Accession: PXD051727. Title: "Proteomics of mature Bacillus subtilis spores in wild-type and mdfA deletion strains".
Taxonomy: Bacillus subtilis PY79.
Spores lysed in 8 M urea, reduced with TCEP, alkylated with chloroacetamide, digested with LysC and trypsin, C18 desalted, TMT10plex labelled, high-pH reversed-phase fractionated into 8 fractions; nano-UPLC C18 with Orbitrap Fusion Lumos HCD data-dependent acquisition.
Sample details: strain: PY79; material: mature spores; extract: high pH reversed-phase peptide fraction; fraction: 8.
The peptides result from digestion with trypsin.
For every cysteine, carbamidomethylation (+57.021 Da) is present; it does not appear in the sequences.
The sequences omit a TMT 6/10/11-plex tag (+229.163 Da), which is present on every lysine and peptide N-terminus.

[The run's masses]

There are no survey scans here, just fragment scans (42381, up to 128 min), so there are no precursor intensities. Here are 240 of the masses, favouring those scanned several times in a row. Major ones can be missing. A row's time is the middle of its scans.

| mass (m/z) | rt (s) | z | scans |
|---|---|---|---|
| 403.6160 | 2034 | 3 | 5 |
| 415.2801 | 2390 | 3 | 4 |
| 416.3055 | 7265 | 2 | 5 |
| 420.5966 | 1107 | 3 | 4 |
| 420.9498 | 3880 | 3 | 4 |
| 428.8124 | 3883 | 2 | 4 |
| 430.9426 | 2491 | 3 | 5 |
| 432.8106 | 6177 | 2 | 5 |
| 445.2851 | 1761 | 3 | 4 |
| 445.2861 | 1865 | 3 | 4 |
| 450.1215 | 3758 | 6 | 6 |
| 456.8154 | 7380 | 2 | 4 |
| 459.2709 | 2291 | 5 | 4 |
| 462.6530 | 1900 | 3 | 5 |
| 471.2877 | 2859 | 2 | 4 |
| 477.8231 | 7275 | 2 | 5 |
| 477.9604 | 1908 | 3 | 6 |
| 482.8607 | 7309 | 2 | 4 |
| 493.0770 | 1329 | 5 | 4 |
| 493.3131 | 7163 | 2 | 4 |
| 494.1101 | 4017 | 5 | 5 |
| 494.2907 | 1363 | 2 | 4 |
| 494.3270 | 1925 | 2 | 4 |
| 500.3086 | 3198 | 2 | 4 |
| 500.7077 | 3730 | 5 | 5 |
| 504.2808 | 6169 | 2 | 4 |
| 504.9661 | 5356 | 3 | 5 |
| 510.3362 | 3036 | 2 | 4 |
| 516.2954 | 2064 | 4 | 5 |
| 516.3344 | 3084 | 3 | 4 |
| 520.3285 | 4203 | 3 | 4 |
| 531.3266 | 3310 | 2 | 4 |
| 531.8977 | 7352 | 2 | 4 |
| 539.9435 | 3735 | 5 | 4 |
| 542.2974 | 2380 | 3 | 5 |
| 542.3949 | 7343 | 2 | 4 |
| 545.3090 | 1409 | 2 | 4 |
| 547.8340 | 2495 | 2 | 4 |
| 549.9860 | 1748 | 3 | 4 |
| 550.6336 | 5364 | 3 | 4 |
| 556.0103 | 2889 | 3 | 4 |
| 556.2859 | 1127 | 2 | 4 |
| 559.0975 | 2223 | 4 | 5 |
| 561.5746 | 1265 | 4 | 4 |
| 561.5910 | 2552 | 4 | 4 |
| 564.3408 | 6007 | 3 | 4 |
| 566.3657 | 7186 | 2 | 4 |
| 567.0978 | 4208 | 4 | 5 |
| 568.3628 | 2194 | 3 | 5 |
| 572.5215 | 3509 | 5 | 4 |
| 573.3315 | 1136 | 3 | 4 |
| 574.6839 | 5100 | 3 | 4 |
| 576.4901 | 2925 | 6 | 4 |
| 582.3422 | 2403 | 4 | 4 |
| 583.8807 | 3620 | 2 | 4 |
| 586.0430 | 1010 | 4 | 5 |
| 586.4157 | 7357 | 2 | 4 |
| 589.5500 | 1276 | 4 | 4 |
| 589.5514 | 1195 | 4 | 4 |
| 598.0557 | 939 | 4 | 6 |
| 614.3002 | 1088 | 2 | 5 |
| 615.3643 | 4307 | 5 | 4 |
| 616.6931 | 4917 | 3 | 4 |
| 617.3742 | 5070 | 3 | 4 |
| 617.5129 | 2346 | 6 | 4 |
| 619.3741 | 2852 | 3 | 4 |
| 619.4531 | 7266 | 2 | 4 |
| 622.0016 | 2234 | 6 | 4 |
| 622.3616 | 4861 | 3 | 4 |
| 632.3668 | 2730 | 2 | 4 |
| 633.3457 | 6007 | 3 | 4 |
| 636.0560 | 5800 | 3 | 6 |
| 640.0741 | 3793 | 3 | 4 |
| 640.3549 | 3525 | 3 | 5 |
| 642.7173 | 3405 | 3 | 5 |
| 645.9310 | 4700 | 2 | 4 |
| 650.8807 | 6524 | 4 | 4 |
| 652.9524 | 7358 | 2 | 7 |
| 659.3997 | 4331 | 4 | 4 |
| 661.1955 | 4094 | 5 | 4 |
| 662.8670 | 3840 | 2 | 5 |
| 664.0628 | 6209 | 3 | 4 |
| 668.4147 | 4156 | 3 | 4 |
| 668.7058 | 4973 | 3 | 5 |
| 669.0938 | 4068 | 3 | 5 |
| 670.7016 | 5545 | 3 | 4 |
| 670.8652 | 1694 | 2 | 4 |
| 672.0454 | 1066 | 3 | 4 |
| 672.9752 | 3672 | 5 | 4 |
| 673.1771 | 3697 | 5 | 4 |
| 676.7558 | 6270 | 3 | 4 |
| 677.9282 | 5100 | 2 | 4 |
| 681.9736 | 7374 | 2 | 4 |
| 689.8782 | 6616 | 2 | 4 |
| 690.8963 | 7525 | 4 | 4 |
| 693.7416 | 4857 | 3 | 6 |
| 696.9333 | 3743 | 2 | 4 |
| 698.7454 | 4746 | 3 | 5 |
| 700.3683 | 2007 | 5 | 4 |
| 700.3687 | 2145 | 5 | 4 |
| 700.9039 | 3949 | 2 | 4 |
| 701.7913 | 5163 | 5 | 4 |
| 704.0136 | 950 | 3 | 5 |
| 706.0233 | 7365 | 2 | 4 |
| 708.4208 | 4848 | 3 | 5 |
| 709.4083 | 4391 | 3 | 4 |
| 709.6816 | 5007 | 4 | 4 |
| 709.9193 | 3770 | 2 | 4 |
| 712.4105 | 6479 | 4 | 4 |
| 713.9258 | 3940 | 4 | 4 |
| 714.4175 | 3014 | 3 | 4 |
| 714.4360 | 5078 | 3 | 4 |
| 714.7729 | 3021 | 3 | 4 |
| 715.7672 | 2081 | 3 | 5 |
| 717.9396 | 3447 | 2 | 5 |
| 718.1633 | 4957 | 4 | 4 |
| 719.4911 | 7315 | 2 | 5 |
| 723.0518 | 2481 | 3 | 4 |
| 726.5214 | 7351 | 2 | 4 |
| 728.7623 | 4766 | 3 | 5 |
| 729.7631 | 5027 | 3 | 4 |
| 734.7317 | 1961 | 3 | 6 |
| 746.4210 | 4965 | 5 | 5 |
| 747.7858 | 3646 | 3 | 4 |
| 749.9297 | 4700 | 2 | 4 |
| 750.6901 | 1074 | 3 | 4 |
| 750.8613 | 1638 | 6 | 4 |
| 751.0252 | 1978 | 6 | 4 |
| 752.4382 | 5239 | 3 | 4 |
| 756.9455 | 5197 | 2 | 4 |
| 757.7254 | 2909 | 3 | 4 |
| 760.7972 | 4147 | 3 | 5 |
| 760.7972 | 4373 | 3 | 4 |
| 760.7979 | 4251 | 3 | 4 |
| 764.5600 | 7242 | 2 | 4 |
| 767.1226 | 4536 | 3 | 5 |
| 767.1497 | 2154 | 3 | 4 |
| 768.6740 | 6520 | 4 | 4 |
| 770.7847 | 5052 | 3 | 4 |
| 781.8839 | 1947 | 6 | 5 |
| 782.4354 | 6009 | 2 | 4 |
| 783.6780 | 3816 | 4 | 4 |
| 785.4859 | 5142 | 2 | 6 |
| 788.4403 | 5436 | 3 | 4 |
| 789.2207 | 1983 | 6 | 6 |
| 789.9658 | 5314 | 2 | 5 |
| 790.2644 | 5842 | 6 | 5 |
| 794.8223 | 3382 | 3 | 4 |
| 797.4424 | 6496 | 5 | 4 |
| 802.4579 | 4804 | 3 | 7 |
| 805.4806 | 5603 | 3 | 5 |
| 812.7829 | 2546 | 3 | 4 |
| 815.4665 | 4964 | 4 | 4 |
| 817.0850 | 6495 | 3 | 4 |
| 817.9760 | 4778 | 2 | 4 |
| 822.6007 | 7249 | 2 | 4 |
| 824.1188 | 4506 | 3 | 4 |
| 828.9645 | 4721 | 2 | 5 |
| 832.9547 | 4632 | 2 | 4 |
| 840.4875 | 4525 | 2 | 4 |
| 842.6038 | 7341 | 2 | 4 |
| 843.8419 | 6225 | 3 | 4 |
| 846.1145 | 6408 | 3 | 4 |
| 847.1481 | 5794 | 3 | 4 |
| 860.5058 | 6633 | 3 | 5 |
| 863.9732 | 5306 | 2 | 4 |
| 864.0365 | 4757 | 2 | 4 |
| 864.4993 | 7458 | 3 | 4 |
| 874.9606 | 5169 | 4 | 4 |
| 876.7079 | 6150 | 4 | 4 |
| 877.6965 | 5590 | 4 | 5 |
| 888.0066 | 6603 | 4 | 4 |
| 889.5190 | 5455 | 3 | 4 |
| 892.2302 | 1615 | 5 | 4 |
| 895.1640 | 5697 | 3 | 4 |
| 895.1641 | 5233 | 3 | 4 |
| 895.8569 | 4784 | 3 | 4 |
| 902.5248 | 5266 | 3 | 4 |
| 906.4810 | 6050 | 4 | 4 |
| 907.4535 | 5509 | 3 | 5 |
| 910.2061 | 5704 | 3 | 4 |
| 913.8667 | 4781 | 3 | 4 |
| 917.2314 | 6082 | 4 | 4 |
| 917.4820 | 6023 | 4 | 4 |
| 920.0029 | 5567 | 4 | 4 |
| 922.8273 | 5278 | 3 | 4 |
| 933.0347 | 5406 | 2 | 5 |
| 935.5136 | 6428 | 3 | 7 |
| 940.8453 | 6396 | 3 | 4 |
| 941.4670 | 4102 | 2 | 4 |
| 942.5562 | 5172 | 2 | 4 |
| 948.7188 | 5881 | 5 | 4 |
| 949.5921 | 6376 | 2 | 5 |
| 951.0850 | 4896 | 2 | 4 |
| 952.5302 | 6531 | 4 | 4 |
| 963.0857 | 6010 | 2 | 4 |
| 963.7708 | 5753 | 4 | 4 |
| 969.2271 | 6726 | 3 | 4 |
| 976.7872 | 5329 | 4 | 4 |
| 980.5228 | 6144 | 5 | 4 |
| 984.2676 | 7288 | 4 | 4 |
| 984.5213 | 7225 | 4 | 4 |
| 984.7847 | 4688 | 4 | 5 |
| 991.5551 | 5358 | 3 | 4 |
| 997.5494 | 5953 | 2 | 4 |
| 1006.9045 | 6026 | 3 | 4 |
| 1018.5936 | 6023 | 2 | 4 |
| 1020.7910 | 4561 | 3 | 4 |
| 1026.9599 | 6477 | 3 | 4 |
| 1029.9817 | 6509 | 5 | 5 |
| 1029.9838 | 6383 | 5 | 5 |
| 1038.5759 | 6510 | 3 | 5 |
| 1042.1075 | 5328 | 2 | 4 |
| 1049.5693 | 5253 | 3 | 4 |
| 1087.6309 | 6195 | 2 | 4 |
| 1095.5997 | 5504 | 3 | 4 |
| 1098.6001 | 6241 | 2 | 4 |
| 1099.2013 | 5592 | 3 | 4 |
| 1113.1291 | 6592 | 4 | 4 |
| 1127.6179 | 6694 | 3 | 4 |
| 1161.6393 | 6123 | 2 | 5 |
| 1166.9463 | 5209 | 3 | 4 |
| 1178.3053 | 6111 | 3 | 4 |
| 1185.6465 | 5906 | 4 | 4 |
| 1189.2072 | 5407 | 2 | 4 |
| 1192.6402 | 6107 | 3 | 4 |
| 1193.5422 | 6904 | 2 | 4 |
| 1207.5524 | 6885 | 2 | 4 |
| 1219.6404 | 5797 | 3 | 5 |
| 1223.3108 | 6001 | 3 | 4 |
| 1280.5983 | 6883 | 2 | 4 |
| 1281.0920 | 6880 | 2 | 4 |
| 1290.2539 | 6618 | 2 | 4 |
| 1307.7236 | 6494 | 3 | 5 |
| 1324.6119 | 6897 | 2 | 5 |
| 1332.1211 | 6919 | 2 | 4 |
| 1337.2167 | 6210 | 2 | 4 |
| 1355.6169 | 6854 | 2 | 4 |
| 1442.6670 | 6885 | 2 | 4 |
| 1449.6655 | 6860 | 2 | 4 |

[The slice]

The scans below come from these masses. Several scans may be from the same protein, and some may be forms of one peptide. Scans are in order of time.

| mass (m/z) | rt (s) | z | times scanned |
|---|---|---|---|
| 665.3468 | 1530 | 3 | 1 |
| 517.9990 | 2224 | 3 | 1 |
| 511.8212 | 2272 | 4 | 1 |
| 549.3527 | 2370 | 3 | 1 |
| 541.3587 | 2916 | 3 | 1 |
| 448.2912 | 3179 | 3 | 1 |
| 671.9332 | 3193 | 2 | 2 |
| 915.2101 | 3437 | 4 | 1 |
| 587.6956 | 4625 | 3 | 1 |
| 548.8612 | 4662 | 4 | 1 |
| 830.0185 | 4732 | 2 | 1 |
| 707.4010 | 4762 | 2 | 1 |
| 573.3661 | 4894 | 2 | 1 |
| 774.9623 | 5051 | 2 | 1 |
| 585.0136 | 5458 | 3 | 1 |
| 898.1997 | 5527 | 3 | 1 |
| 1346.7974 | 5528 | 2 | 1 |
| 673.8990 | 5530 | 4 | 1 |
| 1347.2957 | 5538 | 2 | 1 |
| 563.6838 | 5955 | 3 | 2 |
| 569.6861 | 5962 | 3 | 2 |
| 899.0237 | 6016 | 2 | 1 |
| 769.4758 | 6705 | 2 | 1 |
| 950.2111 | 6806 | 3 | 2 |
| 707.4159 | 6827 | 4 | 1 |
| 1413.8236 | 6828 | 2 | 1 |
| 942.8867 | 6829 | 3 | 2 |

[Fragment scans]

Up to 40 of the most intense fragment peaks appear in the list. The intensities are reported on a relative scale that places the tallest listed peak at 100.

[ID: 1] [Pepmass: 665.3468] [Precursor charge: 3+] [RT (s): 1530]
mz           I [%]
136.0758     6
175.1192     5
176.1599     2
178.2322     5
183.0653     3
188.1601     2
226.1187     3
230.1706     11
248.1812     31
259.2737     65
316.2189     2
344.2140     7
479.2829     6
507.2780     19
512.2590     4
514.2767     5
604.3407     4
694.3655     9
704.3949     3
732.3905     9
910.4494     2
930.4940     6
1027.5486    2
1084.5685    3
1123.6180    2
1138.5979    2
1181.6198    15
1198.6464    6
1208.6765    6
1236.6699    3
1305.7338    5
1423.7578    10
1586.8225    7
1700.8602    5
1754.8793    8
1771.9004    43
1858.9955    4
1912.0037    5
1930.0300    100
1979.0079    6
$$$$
Assignment: NYPQPGPPRPM[+15.9949]PNQR
Probability correct: 0.99
From: Uncharacterized protein YqfQ (yqfQ, P54474)
Interpreted peaks: imm. Y (136.0758); y1 (175.1192); cleaved tag (230.1706); a1 (316.2189); b1 (344.2140); a2 (479.2829); b2 (507.2780); y4 (514.2767); y6-CH4SO (694.3655); a4 (704.3949); b4 (732.3905); y11-CH4SO (1198.6464); a9 (1208.6765); b9 (1236.6699); y13-CH4SO (1423.7578); y14-CH4SO (1586.8225)

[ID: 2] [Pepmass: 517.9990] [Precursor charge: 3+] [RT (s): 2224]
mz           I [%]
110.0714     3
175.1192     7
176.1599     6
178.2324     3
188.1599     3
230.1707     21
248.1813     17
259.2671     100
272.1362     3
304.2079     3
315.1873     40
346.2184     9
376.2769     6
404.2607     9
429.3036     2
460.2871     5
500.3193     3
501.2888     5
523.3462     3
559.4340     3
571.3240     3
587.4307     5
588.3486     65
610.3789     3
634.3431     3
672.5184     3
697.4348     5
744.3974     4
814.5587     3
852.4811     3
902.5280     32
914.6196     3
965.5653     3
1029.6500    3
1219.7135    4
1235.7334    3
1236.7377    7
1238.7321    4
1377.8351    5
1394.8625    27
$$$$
Assignment: KINQSFK
Probability correct: 0.90
From: Uncharacterized UDP-glucosyltransferase YdhE (ydhE, O05496)
Interpreted peaks: cleaved tag (230.1707); y1 (376.2769); y2 (523.3462); a1 (559.4340); b1 (587.4307); y3 (610.3789); a2 (672.5184); b3 (814.5587); y5 (852.4811); y6 (965.5653); b5 (1029.6500)

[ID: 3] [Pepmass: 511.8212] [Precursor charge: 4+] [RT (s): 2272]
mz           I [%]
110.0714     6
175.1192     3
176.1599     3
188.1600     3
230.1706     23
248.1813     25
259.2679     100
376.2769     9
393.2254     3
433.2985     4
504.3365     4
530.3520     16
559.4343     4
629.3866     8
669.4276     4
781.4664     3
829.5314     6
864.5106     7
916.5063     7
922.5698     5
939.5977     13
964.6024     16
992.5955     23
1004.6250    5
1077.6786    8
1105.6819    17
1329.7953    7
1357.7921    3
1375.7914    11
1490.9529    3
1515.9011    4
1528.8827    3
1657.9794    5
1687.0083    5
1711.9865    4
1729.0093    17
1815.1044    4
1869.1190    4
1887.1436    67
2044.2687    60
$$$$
Assignment: KQGGYIPGVRPGK
Probability correct: 0.99
From: Protein translocase subunit SecY (secY, P16336)
Interpreted peaks: cleaved tag (230.1706); y1 (376.2769); y2 (433.2985); y3 (530.3520); a1 (559.4343); y4-NH3 (669.4276); b4 (829.5314); y7-NH3 (922.5698); y7 (939.5977); a5 (964.6024); b5 (992.5955); a6 (1077.6786); b6 (1105.6819); y11 (1329.7953); prec (2044.2687)

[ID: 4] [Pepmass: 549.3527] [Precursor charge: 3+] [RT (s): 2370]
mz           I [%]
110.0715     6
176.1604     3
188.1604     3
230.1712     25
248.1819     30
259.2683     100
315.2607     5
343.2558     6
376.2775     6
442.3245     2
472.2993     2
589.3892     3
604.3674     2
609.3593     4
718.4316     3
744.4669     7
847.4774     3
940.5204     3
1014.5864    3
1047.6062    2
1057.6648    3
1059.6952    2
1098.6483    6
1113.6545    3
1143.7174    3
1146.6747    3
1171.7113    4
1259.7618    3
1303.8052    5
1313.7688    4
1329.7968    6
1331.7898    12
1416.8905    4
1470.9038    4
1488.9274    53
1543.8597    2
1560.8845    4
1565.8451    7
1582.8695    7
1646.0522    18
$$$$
Assignment: LVKEENVK
Probability correct: 0.90
From: Glutamine synthetase (glnA, P12425)
Interpreted peaks: cleaved tag (230.1712); a1 (315.2607); b1 (343.2558); y1 (376.2775); b2 (442.3245); y3 (589.3892); y4 (718.4316); y5 (847.4774); b5 (1057.6648); a6 (1143.7174); b6 (1171.7113); y7 (1303.8052); prec (1646.0522)

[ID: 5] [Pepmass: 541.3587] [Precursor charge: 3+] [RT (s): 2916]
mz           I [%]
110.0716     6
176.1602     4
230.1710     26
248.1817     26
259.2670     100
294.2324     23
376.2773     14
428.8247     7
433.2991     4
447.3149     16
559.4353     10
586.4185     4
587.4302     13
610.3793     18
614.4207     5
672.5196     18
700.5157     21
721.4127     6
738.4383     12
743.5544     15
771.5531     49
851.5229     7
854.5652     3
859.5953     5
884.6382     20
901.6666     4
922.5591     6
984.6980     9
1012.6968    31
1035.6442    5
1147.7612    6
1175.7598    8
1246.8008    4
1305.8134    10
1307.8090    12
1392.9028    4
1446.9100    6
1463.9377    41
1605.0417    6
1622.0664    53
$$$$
Assignment: KIAIQYAK
Probability correct: 0.99
From: Protein translocase subunit SecY (secY, P16336)
Interpreted peaks: cleaved tag (230.1710); y1 (376.2773); y2 (447.3149); a1 (559.4353); b1 (587.4302); y3 (610.3793); a2 (672.5196); b2 (700.5157); y4-NH3 (721.4127); y4 (738.4383); a3 (743.5544); b3 (771.5531); y5 (851.5229); b4 (884.6382); y6 (922.5591); a5 (984.6980); b5 (1012.6968); y7 (1035.6442); a6 (1147.7612); b6 (1175.7598); b7 (1246.8008); prec (1622.0664)

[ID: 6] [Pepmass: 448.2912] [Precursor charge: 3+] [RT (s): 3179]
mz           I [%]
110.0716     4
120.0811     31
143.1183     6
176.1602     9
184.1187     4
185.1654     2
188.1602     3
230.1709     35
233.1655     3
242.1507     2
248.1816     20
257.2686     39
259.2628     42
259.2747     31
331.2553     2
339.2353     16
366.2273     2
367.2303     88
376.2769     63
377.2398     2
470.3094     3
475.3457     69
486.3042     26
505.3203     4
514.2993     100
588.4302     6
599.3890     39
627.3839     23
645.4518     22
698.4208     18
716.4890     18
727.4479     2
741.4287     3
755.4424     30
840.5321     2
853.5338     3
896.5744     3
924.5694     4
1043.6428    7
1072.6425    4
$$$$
Assignment: HFIAGIVK
Probability correct: 0.99
From: Glutamine synthetase (glnA, P12425)
Interpreted peaks: imm. H (110.0716); imm. F (120.0811); b1++ (184.1187); cleaved tag (230.1709); int. IAG (242.1507); a1 (339.2353); b1 (367.2303); y1 (376.2769); y2 (475.3457); a2 (486.3042); b2 (514.2993); y3 (588.4302); a3 (599.3890); b3 (627.3839); y4 (645.4518); b4 (698.4208); y5 (716.4890); a5 (727.4479); b5 (755.4424)

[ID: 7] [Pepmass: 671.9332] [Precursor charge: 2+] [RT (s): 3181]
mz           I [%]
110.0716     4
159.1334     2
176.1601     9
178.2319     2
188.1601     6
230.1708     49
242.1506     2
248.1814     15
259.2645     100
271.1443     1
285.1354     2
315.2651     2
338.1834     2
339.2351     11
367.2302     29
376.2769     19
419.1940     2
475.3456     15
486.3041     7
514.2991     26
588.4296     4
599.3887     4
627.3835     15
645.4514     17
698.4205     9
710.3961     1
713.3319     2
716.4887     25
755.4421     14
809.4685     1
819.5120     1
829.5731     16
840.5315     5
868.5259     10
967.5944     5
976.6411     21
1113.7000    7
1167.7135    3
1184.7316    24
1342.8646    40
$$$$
Same neutral mass as scan 6, at another charge and at about the same time. The peaks in common include scan 6's b3, b4, b5, y1, y2, y3, y4 and y5.
Assignment: HFIAGIVK
Probability correct: 0.99
From: Glutamine synthetase (glnA, P12425)
Interpreted peaks: imm. H (110.0716); cleaved tag (230.1708); int. IAG (242.1506); a1 (339.2351); b1 (367.2302); y1 (376.2769); y2 (475.3456); a2 (486.3041); b2 (514.2991); y3 (588.4296); a3 (599.3887); b3 (627.3835); y4 (645.4514); b4 (698.4205); y5 (716.4887); b5 (755.4421); y6 (829.5731); a6 (840.5315); b6 (868.5259); b7 (967.5944); y7 (976.6411); prec (1342.8646)

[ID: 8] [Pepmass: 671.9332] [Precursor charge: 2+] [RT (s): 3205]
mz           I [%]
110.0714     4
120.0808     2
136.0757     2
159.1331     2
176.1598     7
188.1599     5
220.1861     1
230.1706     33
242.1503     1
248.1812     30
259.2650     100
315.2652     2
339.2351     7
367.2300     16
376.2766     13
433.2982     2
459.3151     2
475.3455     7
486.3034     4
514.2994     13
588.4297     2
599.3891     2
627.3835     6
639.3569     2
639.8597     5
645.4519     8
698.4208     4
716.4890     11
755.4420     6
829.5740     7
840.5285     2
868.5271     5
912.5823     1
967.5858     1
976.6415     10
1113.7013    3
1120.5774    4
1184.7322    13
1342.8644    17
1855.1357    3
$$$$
Same precursor as scan 7 and at about the same time. Recurring here: that scan's b6, y1, y2, y3, y4, y5, y6 and y7.
Assignment: HFIAGIVK
Probability correct: 0.99
From: Glutamine synthetase (glnA, P12425)
Interpreted peaks: imm. H (110.0714); imm. F (120.0808); cleaved tag (230.1706); int. IAG (242.1503); a1 (339.2351); b1 (367.2300); y1 (376.2766); y2 (475.3455); a2 (486.3034); b2 (514.2994); y3 (588.4297); a3 (599.3891); b3 (627.3835); y4 (645.4519); b4 (698.4208); y5 (716.4890); b5 (755.4420); y6 (829.5740); a6 (840.5285); b6 (868.5271); y7 (976.6415); prec (1342.8644)

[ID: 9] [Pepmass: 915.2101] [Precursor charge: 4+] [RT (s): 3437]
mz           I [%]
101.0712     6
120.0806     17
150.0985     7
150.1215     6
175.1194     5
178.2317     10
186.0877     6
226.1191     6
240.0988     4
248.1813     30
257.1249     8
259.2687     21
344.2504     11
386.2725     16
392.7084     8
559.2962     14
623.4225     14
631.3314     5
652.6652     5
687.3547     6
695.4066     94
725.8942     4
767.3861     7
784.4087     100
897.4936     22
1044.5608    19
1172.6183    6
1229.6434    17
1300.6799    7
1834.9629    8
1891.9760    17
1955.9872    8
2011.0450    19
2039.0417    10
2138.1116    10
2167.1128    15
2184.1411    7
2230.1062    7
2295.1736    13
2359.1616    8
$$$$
Assignment: RPPNM[+15.9949]RGPSFGAQQQGFQQAGQFLPQANAGAR
Probability correct: 0.90
From: Uncharacterized protein YqfQ (yqfQ, P54474)
Interpreted peaks: imm. Q (101.0712); imm. F (120.0806); y1 (175.1194); int. QG (186.0877); int. PQ (226.1191); int. QQ (257.1249); b1 (386.2725); y8++ (392.7084); y6 (559.2962); y7 (687.3547); y8-NH3 (767.3861); y8 (784.4087); y9 (897.4936); y10 (1044.5608); y11 (1172.6183); y12 (1229.6434); y13 (1300.6799); b18 (2230.1062)

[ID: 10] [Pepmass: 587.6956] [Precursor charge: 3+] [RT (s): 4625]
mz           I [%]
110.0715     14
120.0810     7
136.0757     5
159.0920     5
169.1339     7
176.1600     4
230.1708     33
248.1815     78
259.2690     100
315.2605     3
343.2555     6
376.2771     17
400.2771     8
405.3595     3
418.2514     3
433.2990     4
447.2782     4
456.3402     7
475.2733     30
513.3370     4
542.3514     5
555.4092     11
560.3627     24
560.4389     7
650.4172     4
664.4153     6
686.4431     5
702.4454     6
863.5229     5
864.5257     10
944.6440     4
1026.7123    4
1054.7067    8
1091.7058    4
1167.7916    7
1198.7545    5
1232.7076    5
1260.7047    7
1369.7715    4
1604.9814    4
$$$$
Assignment: IIVM[+15.9949]PVPYNLK
Probability correct: 0.90
From: ATP-dependent protease PrkA (prkA, P39134)
Interpreted peaks: imm. Y (136.0757); cleaved tag (230.1708); a1 (315.2605); b1 (343.2555); y1 (376.2771); b2 (456.3402); b3 (555.4092); b4 (702.4454); y5 (863.5229)

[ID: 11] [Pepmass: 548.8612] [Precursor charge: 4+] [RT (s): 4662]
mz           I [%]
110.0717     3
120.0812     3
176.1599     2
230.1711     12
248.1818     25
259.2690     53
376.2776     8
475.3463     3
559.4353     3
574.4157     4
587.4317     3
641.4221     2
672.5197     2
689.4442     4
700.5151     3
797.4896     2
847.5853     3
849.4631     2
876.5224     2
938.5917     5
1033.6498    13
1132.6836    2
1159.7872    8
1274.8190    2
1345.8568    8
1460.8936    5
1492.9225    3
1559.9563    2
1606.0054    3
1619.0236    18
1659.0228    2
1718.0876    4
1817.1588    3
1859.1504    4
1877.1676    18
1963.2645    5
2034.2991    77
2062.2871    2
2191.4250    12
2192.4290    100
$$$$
Assignment: KLFADLKDVVK
Probability correct: 0.99
From: ATP-dependent protease PrkA (prkA, P39134)
Interpreted peaks: imm. F (120.0812); cleaved tag (230.1711); y1 (376.2776); y2 (475.3463); a1 (559.4353); y3 (574.4157); b1 (587.4317); a2 (672.5197); y4 (689.4442); b2 (700.5151); b3 (847.5853); b5 (1033.6498); y6 (1159.7872); y7 (1274.8190); y8 (1345.8568); y9 (1492.9225); y10 (1606.0054); b8 (1619.0236); b9 (1718.0876); b10 (1817.1588); prec (2192.4290)

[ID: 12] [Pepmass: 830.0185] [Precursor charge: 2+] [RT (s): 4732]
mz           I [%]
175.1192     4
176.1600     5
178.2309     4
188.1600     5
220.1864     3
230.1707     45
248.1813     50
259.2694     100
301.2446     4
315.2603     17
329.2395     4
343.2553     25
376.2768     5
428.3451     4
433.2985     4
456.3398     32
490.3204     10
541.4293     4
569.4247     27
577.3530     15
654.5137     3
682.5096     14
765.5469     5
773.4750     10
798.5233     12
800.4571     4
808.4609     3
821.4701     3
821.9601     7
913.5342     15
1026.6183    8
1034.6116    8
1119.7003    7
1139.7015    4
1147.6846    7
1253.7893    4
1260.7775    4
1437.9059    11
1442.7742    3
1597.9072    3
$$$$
Assignment: ILLLM[+15.9949]GPVSGGK
Probability correct: 0.99
From: ATP-dependent protease PrkA (prkA, P39134)
Interpreted peaks: cleaved tag (230.1707); a1 (315.2603); b1 (343.2553); y1 (376.2768); a2 (428.3451); y2 (433.2985); b2 (456.3398); y3 (490.3204); a3 (541.4293); b3 (569.4247); y4 (577.3530); a4 (654.5137); b4 (682.5096); b5-CH4SO (765.5469); y6 (773.4750); y8-CH4SO (913.5342); y9-CH4SO (1026.6183); y10-CH4SO (1139.7015)

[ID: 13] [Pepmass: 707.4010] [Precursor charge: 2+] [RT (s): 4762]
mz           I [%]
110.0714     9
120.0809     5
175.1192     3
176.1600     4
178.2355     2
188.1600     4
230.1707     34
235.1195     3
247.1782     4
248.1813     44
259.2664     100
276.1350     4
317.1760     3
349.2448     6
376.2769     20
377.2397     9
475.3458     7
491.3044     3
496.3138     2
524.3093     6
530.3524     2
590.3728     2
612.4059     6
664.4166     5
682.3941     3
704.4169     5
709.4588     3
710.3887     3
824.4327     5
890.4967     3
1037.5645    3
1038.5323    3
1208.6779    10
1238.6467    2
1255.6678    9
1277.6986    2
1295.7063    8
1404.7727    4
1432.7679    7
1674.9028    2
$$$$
Assignment: FFWNVDK
Probability correct: 0.99
From: Uncharacterized protein YqbC (yqbC, P45919)
Interpreted peaks: imm. F (120.0809); cleaved tag (230.1707); a1 (349.2448); y1 (376.2769); b1 (377.2397); y2 (491.3044); a2 (496.3138); b2 (524.3093); y3 (590.3728); a3 (682.3941); y4 (704.4169); b3 (710.3887); b4 (824.4327); y5 (890.4967); y6 (1037.5645); b6 (1038.5323)

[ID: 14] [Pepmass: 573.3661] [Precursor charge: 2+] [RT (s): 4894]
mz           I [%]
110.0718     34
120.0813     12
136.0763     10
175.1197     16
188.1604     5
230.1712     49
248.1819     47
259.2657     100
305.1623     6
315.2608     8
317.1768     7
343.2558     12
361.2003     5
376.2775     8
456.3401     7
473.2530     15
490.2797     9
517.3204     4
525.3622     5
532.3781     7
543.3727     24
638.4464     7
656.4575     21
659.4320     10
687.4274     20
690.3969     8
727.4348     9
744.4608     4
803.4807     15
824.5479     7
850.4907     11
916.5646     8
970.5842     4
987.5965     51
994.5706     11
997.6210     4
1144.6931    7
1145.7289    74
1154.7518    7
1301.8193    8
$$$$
Assignment: LLSIPAFR
Probability correct: 0.99
From: Inner spore coat protein H-like protein (yisJ, O06723)
Interpreted peaks: imm. F (120.0813); y1 (175.1197); cleaved tag (230.1712); y2-NH3 (305.1623); a1 (315.2608); b1 (343.2558); b2 (456.3401); y4-NH3 (473.2530); y4 (490.2797); b3-H2O (525.3622); b3 (543.3727); b4-H2O (638.4464); b4 (656.4575); y6 (690.3969); y7 (803.4807); b6 (824.5479); prec (1145.7289)
Further peaks fit a co-eluting peptide: SVTGLYHFAILLPDRK/4 at m/z 572.84, with y1 (376.2775); b3 (517.3204); y2 (532.3781); b5 (687.4274); y4 (744.4608); b6 (850.4907); y8 (1154.7518); y9 (1301.8193)

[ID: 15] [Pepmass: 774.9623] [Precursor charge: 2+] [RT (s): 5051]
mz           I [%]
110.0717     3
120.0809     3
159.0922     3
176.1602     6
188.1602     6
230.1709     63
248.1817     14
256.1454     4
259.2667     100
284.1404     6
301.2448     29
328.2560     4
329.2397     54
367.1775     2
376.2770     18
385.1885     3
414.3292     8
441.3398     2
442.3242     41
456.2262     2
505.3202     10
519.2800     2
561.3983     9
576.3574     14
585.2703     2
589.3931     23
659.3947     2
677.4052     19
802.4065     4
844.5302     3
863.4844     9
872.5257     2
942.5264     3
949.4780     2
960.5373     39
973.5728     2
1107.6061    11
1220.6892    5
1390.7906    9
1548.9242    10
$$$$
Assignment: VIFPWTAEK
Probability correct: 0.99
From: Glutamine synthetase (glnA, P12425)
Interpreted peaks: imm. F (120.0809); imm. W (159.0922); cleaved tag (230.1709); int. PW-CO (256.1454); int. PW (284.1404); a1 (301.2448); b1 (329.2397); int. PWT-H2O (367.1775); y1 (376.2770); int. PWT (385.1885); a2 (414.3292); b2 (442.3242); int. PWTA (456.2262); y2 (505.3202); a3 (561.3983); y3 (576.3574); int. PWTAE (585.2703); b3 (589.3931); y4-H2O (659.3947); y4 (677.4052); a5 (844.5302); y5 (863.4844); b5 (872.5257); y6-H2O (942.5264); y6 (960.5373); b6 (973.5728); y7 (1107.6061); y8 (1220.6892); prec (1548.9242)

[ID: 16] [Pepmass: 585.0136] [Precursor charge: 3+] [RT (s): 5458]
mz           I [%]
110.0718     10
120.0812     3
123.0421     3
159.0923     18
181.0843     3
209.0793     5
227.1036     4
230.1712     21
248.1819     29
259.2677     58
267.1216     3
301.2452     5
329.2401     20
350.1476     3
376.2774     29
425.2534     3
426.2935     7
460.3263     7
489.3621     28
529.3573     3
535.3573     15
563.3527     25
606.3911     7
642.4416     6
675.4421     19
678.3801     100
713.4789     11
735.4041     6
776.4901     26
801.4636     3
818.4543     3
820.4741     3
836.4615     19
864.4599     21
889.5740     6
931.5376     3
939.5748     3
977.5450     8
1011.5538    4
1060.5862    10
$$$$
Assignment: VPHDWLTWLK
Probability correct: 0.99
From: Spore protein CgeB (cgeB, P42090)
Interpreted peaks: imm. H (110.0718); imm. W (159.0923); cleaved tag (230.1712); a1 (301.2452); b1 (329.2401); int. PHD (350.1476); y1 (376.2774); b2 (426.2935); y2 (489.3621); a3 (535.3573); b3 (563.3527); y3 (675.4421); b4 (678.3801); y4 (776.4901); a5 (836.4615); b5 (864.4599); y5 (889.5740); b6 (977.5450); b7-H2O (1060.5862)

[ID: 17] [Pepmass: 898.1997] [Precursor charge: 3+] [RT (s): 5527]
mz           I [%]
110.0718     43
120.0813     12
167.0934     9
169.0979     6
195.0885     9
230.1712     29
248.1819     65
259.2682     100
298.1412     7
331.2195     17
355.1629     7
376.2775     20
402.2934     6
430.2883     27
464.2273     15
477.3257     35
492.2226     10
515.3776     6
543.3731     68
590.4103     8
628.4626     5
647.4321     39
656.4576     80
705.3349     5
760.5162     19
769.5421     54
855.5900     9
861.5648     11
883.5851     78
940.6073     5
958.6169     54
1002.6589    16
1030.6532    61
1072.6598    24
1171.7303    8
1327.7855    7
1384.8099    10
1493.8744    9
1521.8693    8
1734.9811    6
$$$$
Assignment: TVLILNFPAEGHVNPTLGITK
Probability correct: 0.99
From: Uncharacterized UDP-glucosyltransferase YdhE (ydhE, O05496)
Interpreted peaks: imm. H (110.0718); imm. F (120.0813); int. GH-CO (167.0934); int. PA (169.0979); int. GH (195.0885); cleaved tag (230.1712); int. PAE (298.1412); b1 (331.2195); int. PAEG (355.1629); y1 (376.2775); a2 (402.2934); b2 (430.2883); y2 (477.3257); int. PAEGH (492.2226); a3 (515.3776); b3 (543.3731); y3 (590.4103); a4 (628.4626); y4 (647.4321); b4 (656.4576); y5 (760.5162); b5 (769.5421); a6 (855.5900); y6 (861.5648); b6 (883.5851); y7-H2O (940.6073); y7 (958.6169); a7 (1002.6589); b7 (1030.6532); y8 (1072.6598); y9 (1171.7303); b10 (1327.7855); b11 (1384.8099); a12 (1493.8744); b12 (1521.8693); b14 (1734.9811)

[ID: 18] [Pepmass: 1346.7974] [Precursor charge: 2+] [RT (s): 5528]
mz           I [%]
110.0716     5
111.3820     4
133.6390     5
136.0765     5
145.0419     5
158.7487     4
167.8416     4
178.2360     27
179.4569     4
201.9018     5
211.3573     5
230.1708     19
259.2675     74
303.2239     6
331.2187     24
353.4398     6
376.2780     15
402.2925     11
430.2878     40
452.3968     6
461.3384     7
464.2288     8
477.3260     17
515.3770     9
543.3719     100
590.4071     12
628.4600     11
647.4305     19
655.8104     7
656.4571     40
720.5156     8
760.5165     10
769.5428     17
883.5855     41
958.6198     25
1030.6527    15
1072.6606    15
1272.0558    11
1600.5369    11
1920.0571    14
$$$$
The same neutral mass as scan 17, at another charge and at about the same time. Recurring here: scan 17's b7, y1, y2, y3, y4, y5, y7 and y8.
Assignment: TVLILNFPAEGHVNPTLGITK
Probability correct: 0.99
From: Uncharacterized UDP-glucosyltransferase YdhE (ydhE, O05496)
Interpreted peaks: imm. H (110.0716); cleaved tag (230.1708); a1 (303.2239); b1 (331.2187); y1 (376.2780); a2 (402.2925); b2 (430.2878); y2 (477.3260); a3 (515.3770); b3 (543.3719); y3 (590.4071); a4 (628.4600); y4 (647.4305); b4 (656.4571); y5 (760.5165); b5 (769.5428); b6 (883.5855); y7 (958.6198); b7 (1030.6527); y8 (1072.6606)

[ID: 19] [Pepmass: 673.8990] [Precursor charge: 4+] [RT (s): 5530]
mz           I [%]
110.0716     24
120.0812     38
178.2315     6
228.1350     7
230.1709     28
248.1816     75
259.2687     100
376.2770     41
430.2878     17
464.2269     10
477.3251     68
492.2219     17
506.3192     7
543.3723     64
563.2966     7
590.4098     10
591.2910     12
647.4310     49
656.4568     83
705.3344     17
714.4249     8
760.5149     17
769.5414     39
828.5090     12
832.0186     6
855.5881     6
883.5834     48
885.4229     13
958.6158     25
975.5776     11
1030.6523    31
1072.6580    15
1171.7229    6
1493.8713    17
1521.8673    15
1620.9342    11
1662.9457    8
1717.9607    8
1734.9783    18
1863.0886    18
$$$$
Same neutral mass as scan 17, in a different charge state and at about the same time. Recurring here: that scan's y1, y2, y3, y4, y5, y7, y8 and y9.
Assignment: TVLILNFPAEGHVNPTLGITK
Probability correct: 0.99
From: Uncharacterized UDP-glucosyltransferase YdhE (ydhE, O05496)
Interpreted peaks: imm. H (110.0716); imm. F (120.0812); int. LN (228.1350); cleaved tag (230.1709); y1 (376.2770); b2 (430.2878); y2 (477.3251); int. PAEGH (492.2219); b3 (543.3723); y3 (590.4098); int. PAEGHV (591.2910); y4 (647.4310); b4 (656.4568); y5 (760.5149); b5 (769.5414); a6 (855.5881); b6 (883.5834); y7 (958.6158); b7 (1030.6523); y8 (1072.6580); y9 (1171.7229); a12 (1493.8713); b12 (1521.8673); b13 (1620.9342); y14 (1662.9457); b14-NH3 (1717.9607); b14 (1734.9783)

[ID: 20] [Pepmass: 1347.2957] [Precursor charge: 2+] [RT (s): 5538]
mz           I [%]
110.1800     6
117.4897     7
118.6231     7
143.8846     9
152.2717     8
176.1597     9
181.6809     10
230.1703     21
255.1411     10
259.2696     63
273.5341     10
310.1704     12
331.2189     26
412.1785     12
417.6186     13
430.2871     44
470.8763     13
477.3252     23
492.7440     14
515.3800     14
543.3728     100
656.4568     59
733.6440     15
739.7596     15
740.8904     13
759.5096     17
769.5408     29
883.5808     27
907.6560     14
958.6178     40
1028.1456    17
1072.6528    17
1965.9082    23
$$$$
Assignment: TVLILNFPAEGHVNPTLGITK at M+1
Probability correct: 0.90
From: Uncharacterized UDP-glucosyltransferase YdhE (ydhE, O05496)
Interpreted peaks: cleaved tag (230.1703); b1 (331.2189); b2 (430.2871); y2 (477.3252); a3 (515.3800); b3 (543.3728); b4 (656.4568); b5 (769.5408); b6 (883.5808); y7 (958.6178); y8 (1072.6528)

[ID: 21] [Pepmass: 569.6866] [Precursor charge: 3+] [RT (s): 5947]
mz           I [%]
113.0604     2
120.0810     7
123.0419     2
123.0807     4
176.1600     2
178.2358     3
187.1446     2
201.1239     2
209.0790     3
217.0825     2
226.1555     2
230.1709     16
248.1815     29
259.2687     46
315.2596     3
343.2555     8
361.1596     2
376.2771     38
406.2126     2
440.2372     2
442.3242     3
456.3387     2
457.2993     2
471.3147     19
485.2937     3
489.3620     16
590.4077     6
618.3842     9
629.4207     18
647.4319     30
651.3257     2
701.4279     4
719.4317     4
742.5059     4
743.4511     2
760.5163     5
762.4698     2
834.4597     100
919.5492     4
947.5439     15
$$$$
Assignment: LQFTDILGTIK
Probability correct: 0.99
From: Glutamine synthetase (glnA, P12425)
Interpreted peaks: imm. F (120.0810); int. TD (217.0825); cleaved tag (230.1709); a1 (315.2596); b1 (343.2555); y1 (376.2771); b2 (471.3147); y2 (489.3620); y3 (590.4077); b3 (618.3842); y4-H2O (629.4207); y4 (647.4319); b4-H2O (701.4279); b4 (719.4317); y5-H2O (742.5059); y5 (760.5163); b5 (834.4597); a6 (919.5492); b6 (947.5439)

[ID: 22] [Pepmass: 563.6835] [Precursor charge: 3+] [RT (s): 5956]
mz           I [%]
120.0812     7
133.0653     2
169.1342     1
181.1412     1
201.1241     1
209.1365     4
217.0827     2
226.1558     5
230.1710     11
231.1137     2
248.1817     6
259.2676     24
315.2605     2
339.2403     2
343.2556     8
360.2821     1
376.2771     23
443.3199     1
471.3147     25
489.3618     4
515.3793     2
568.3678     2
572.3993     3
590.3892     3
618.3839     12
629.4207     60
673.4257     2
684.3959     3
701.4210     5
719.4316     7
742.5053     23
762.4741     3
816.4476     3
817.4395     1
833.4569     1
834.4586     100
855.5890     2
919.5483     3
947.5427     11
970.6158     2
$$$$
Relative to scan 21, this peptide measures about 18.01 Da lighter. Shared peaks include scan 21's b1, b2, b3, b4, b5, b6, y1 and y2. Shifted by that mass: scan 21's y3 to 572.3993, y4 to 629.4207, y5 to 742.5053.
Assignment: LQFTDILGT[-18.0106]IK
Probability correct: 0.90
From: Glutamine synthetase (glnA, P12425)
Interpreted peaks: imm. F (120.0812); int. TD (217.0827); cleaved tag (230.1710); a1 (315.2605); b1 (343.2556); y1 (376.2771); a2 (443.3199); b2 (471.3147); y2 (489.3618); y3 (572.3993); a3 (590.3892); b3 (618.3839); y4 (629.4207); b4-H2O (701.4210); b4 (719.4316); y5 (742.5053); b5-H2O (816.4476); b5-NH3 (817.4395); b5 (834.4586); y6 (855.5890); a6 (919.5483); b6 (947.5427); y7 (970.6158)

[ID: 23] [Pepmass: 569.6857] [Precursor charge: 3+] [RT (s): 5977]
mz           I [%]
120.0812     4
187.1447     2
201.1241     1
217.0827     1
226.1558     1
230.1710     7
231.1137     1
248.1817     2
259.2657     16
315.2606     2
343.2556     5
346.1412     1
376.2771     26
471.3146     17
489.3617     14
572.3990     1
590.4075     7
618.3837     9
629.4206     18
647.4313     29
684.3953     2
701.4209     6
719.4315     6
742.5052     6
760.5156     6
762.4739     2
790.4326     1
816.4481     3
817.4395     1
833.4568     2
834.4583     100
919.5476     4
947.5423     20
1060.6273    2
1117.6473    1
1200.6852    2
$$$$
Same precursor as scan 21. Shared peaks include that scan's b4, b5, b6, y1, y2, y3, y4 and y5.
Assignment: LQFTDILGTIK
Probability correct: 0.99
From: Glutamine synthetase (glnA, P12425)
Interpreted peaks: imm. F (120.0812); int. TD (217.0827); cleaved tag (230.1710); a1 (315.2606); b1 (343.2556); y1 (376.2771); b2 (471.3146); y2 (489.3617); y3-H2O (572.3990); y3 (590.4075); b3 (618.3837); y4-H2O (629.4206); y4 (647.4313); b4-H2O (701.4209); b4 (719.4315); y5-H2O (742.5052); y5 (760.5156); b5-H2O (816.4481); b5-NH3 (817.4395); b5 (834.4583); a6 (919.5476); b6 (947.5423); b7 (1060.6273); b8 (1117.6473); b9-H2O (1200.6852)

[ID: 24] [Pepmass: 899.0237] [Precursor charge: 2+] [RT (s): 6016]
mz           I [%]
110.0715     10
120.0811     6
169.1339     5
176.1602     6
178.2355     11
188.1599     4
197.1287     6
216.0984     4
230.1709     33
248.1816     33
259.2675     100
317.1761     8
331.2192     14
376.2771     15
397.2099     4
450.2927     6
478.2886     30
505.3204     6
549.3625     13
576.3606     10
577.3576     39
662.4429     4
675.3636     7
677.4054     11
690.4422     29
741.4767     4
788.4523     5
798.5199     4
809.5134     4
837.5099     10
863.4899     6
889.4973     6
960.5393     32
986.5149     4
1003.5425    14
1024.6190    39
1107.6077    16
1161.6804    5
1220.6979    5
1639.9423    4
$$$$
Relative to scan 15, this peptide measures about 248.12 Da heavier. Recurring here: scan 15's y1, y2, y3, y4, y5, y6, y7 and y8. Moved by the same mass: scan 15's b1 to 577.3576 (b3 here), b2 to 690.4422 (b4 here), b3 to 837.5099 (b5 here).
Assignment: TFVIFPWTAEK
Probability correct: 0.99
From: Glutamine synthetase (glnA, P12425)
Interpreted peaks: imm. F (120.0811); cleaved tag (230.1709); b1 (331.2192); y1 (376.2771); a2 (450.2927); b2 (478.2886); y2 (505.3204); a3 (549.3625); y3 (576.3606); b3 (577.3576); a4 (662.4429); y4 (677.4054); b4 (690.4422); a5 (809.5134); b5 (837.5099); y5 (863.4899); y6 (960.5393); y7 (1107.6077); y8 (1220.6979)

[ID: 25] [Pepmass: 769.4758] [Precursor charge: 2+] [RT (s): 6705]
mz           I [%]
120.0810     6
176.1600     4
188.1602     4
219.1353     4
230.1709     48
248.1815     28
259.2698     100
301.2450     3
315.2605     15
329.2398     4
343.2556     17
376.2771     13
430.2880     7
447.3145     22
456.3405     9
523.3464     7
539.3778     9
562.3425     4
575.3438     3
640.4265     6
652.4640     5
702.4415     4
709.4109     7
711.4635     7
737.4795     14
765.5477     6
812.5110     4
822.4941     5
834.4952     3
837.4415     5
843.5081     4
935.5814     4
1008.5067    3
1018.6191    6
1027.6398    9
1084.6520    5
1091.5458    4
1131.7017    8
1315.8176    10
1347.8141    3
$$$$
Assignment: ILM[+15.9949]LLFDAK
Probability correct: 0.99
From: HTH-type transcriptional repressor YetL (yetL, O31541)
Interpreted peaks: imm. F (120.0810); cleaved tag (230.1709); a1 (315.2605); b1 (343.2556); y1 (376.2771); y2-NH3 (430.2880); y2 (447.3145); b2 (456.3405); b3-CH4SO (539.3778); y3 (562.3425); b4-CH4SO (652.4640); y4 (709.4109); prec-CH4SO++ (737.4795); b5-CH4SO (765.5477); y5 (822.4941); y6 (935.5814); y7-CH4SO (1018.6191); b7-CH4SO (1027.6398); y8-CH4SO (1131.7017)

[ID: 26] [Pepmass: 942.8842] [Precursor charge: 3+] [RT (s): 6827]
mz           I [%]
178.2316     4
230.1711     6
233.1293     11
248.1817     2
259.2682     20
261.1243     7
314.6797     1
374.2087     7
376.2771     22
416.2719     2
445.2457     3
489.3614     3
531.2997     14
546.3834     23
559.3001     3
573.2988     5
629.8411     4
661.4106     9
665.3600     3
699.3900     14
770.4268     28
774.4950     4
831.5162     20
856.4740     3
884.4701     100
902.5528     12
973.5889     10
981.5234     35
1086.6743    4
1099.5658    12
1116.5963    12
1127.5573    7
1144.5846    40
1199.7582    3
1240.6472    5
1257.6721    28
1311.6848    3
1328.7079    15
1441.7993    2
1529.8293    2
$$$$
Assignment: SVDPAANPYLALSVLLAAGLDGIK
Probability correct: 0.99
From: Glutamine synthetase (glnA, P12425)
Interpreted peaks: cleaved tag (230.1711); int. PY-CO (233.1293); int. PY (261.1243); int. PYL (374.2087); y1 (376.2771); b2 (416.2719); int. PYLA (445.2457); y2 (489.3614); b3 (531.2997); y3 (546.3834); y4 (661.4106); b5 (699.3900); b6 (770.4268); y5 (774.4950); y6 (831.5162); a7 (856.4740); b7 (884.4701); y7 (902.5528); y8 (973.5889); b8 (981.5234); y9 (1086.6743); a9 (1116.5963); b9-NH3 (1127.5573); b9 (1144.5846); y10 (1199.7582); b10-NH3 (1240.6472); b10 (1257.6721); b11-NH3 (1311.6848); b11 (1328.7079); b12 (1441.7993)

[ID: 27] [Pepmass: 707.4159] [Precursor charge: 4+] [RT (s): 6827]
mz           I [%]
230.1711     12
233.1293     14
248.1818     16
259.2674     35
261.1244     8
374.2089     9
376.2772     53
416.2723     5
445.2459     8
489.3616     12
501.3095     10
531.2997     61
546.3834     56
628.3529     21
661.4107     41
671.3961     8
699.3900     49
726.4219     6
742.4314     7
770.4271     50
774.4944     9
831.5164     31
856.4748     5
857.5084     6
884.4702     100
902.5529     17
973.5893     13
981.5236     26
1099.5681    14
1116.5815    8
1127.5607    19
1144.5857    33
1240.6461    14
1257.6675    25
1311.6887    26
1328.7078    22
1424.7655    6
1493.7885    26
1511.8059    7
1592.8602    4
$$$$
Same neutral mass as scan 26, at another charge and at about the same time. The peaks in common include scan 26's y1, y2, y3, y4, y5, y6, y7 and y8.
Assignment: SVDPAANPYLALSVLLAAGLDGIK
Probability correct: 0.99
From: Glutamine synthetase (glnA, P12425)
Interpreted peaks: cleaved tag (230.1711); int. PY-CO (233.1293); int. PY (261.1244); int. PYL (374.2089); y1 (376.2772); b2 (416.2723); int. PYLA (445.2459); y2 (489.3616); b3 (531.2997); y3 (546.3834); b4 (628.3529); y4 (661.4107); a5 (671.3961); b5 (699.3900); a6 (742.4314); b6 (770.4271); y5 (774.4944); y6 (831.5164); a7 (856.4748); b7 (884.4702); y7 (902.5529); y8 (973.5893); b8 (981.5236); b9-NH3 (1127.5607); b9 (1144.5857); b10-NH3 (1240.6461); b10 (1257.6675); b11-NH3 (1311.6887); b11 (1328.7078); b12-NH3 (1424.7655); b13-NH3 (1511.8059)

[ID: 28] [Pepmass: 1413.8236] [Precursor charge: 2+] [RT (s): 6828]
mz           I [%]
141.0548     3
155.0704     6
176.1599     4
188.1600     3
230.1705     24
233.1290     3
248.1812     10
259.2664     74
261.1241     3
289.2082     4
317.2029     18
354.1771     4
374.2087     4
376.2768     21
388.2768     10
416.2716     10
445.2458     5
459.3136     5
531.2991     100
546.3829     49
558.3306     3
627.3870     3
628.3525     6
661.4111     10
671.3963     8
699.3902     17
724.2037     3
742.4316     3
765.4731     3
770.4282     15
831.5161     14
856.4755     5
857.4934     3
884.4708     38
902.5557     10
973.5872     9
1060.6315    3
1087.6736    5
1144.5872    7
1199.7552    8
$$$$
The same neutral mass as scan 27, in a different charge state and at about the same time. Shared peaks include that scan's b7, b9, y1, y3, y4, y6, y7 and y8.
Assignment: SVDPAANPYLALSVLLAAGLDGIK
Probability correct: 0.99
From: Glutamine synthetase (glnA, P12425)
Interpreted peaks: cleaved tag (230.1705); int. PY-CO (233.1290); int. PY (261.1241); a1 (289.2082); b1 (317.2029); int. PAAN (354.1771); int. PYL (374.2087); y1 (376.2768); a2 (388.2768); b2 (416.2716); int. PYLA (445.2458); b3 (531.2991); y3 (546.3829); int. PYLAL (558.3306); b4 (628.3525); y4 (661.4111); a5 (671.3963); b5 (699.3902); a6 (742.4316); b6 (770.4282); y6 (831.5161); a7 (856.4755); b7 (884.4708); y7 (902.5557); y8 (973.5872); b9 (1144.5872); y10 (1199.7552)

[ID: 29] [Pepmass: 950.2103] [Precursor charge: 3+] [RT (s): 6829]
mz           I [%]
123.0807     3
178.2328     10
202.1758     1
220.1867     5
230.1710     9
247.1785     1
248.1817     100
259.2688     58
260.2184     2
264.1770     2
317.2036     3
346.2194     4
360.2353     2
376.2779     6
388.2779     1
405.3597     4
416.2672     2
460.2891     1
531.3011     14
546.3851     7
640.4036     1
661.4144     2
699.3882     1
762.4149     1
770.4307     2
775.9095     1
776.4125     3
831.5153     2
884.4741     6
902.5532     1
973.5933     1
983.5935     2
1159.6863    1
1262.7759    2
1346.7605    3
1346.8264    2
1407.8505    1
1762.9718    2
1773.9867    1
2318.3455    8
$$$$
Assignment: none found

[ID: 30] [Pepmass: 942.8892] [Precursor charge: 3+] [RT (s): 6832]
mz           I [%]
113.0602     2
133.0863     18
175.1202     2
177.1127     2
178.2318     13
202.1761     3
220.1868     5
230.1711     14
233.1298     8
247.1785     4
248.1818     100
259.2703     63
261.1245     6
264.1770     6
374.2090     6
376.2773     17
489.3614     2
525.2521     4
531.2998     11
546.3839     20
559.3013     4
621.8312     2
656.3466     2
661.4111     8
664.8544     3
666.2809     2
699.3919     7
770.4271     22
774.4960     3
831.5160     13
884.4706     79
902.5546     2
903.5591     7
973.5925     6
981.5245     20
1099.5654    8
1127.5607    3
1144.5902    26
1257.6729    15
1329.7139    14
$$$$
Same neutral mass as scan 27, at another charge and at about the same time. Recurring here: scan 27's y1, y2, y3, y4, y5, y6, y7 and y8.
Assignment: SVDPAANPYLALSVLLAAGLDGIK
Probability correct: 0.90
From: Glutamine synthetase (glnA, P12425)
Interpreted peaks: cleaved tag (230.1711); int. PY-CO (233.1298); int. PY (261.1245); int. PYL (374.2090); y1 (376.2773); y2 (489.3614); b3 (531.2998); y3 (546.3839); y4 (661.4111); b5 (699.3919); b6 (770.4271); y5 (774.4960); y6 (831.5160); b7 (884.4706); y7 (902.5546); y8 (973.5925); b8 (981.5245); b9-NH3 (1127.5607); b9 (1144.5902); b10 (1257.6729)

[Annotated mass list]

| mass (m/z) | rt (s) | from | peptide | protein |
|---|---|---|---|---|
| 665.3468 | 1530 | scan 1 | NYPQPGPPRPM[+15.9949]PNQR | yqfQ |
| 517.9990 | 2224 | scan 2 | KINQSFK | ydhE |
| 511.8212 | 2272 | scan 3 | KQGGYIPGVRPGK | secY |
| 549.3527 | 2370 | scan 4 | LVKEENVK | glnA |
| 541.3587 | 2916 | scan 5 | KIAIQYAK | secY |
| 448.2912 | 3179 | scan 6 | HFIAGIVK | glnA |
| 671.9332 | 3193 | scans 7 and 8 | HFIAGIVK | glnA |
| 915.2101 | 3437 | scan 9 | RPPNM[+15.9949]RGPSFGAQQQGFQQAGQFLPQANAGAR | yqfQ |
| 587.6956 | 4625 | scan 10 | IIVM[+15.9949]PVPYNLK | prkA |
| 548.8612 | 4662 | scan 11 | KLFADLKDVVK | prkA |
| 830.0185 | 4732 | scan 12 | ILLLM[+15.9949]GPVSGGK | prkA |
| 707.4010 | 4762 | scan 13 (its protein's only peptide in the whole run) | FFWNVDK | yqbC (rests on one peptide) |
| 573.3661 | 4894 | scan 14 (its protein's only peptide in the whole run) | LLSIPAFR | yisJ (rests on one peptide) |
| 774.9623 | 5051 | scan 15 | VIFPWTAEK | glnA |
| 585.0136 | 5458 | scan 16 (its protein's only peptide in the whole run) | VPHDWLTWLK | cgeB (rests on one peptide) |
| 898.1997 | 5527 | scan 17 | TVLILNFPAEGHVNPTLGITK | ydhE |
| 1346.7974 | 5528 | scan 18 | TVLILNFPAEGHVNPTLGITK | ydhE |
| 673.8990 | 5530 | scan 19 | TVLILNFPAEGHVNPTLGITK | ydhE |
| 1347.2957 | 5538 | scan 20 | TVLILNFPAEGHVNPTLGITK at M+1 | ydhE |
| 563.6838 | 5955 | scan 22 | LQFTDILGT[-18.0106]IK | glnA |
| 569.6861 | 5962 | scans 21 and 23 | LQFTDILGTIK | glnA |
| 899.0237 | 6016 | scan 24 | TFVIFPWTAEK | glnA |
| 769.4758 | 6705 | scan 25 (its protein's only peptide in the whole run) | ILM[+15.9949]LLFDAK | yetL (rests on one peptide) |
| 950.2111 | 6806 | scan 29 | no label | - |
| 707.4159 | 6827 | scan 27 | SVDPAANPYLALSVLLAAGLDGIK | glnA |
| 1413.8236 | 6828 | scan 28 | SVDPAANPYLALSVLLAAGLDGIK | glnA |
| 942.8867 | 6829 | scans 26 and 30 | SVDPAANPYLALSVLLAAGLDGIK | glnA |

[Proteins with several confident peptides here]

- Scans 1 and 9: 2 peptides of Uncharacterized protein YqfQ (yqfQ, P54474). These scans cover residues 10-24 and 29-60 of its 247 residues.
- Scans 2, 17, 18, 19 and 20: 2 peptides of Uncharacterized UDP-glucosyltransferase YdhE (ydhE, O05496). These scans cover residues 3-23 and 368-374 of its 395 residues.
- Scans 3 and 5: 2 peptides of Protein translocase subunit SecY (secY, P16336). These scans cover residues 240-247 and 342-354 of its 431 residues.
- Scans 4, 6, 7, 8, 15, 21, 22, 23, 24, 26, 27, 28 and 30: 6 peptides of Glutamine synthetase (glnA, P12425). These scans cover residues 12-19, 23-33, 76-86, 273-280 and 336-359 of its 444 residues.
- Scans 10, 11 and 12: 3 peptides of ATP-dependent protease PrkA (prkA, P39134). These scans cover residues 97-108, 315-325 and 574-584 of its 631 residues.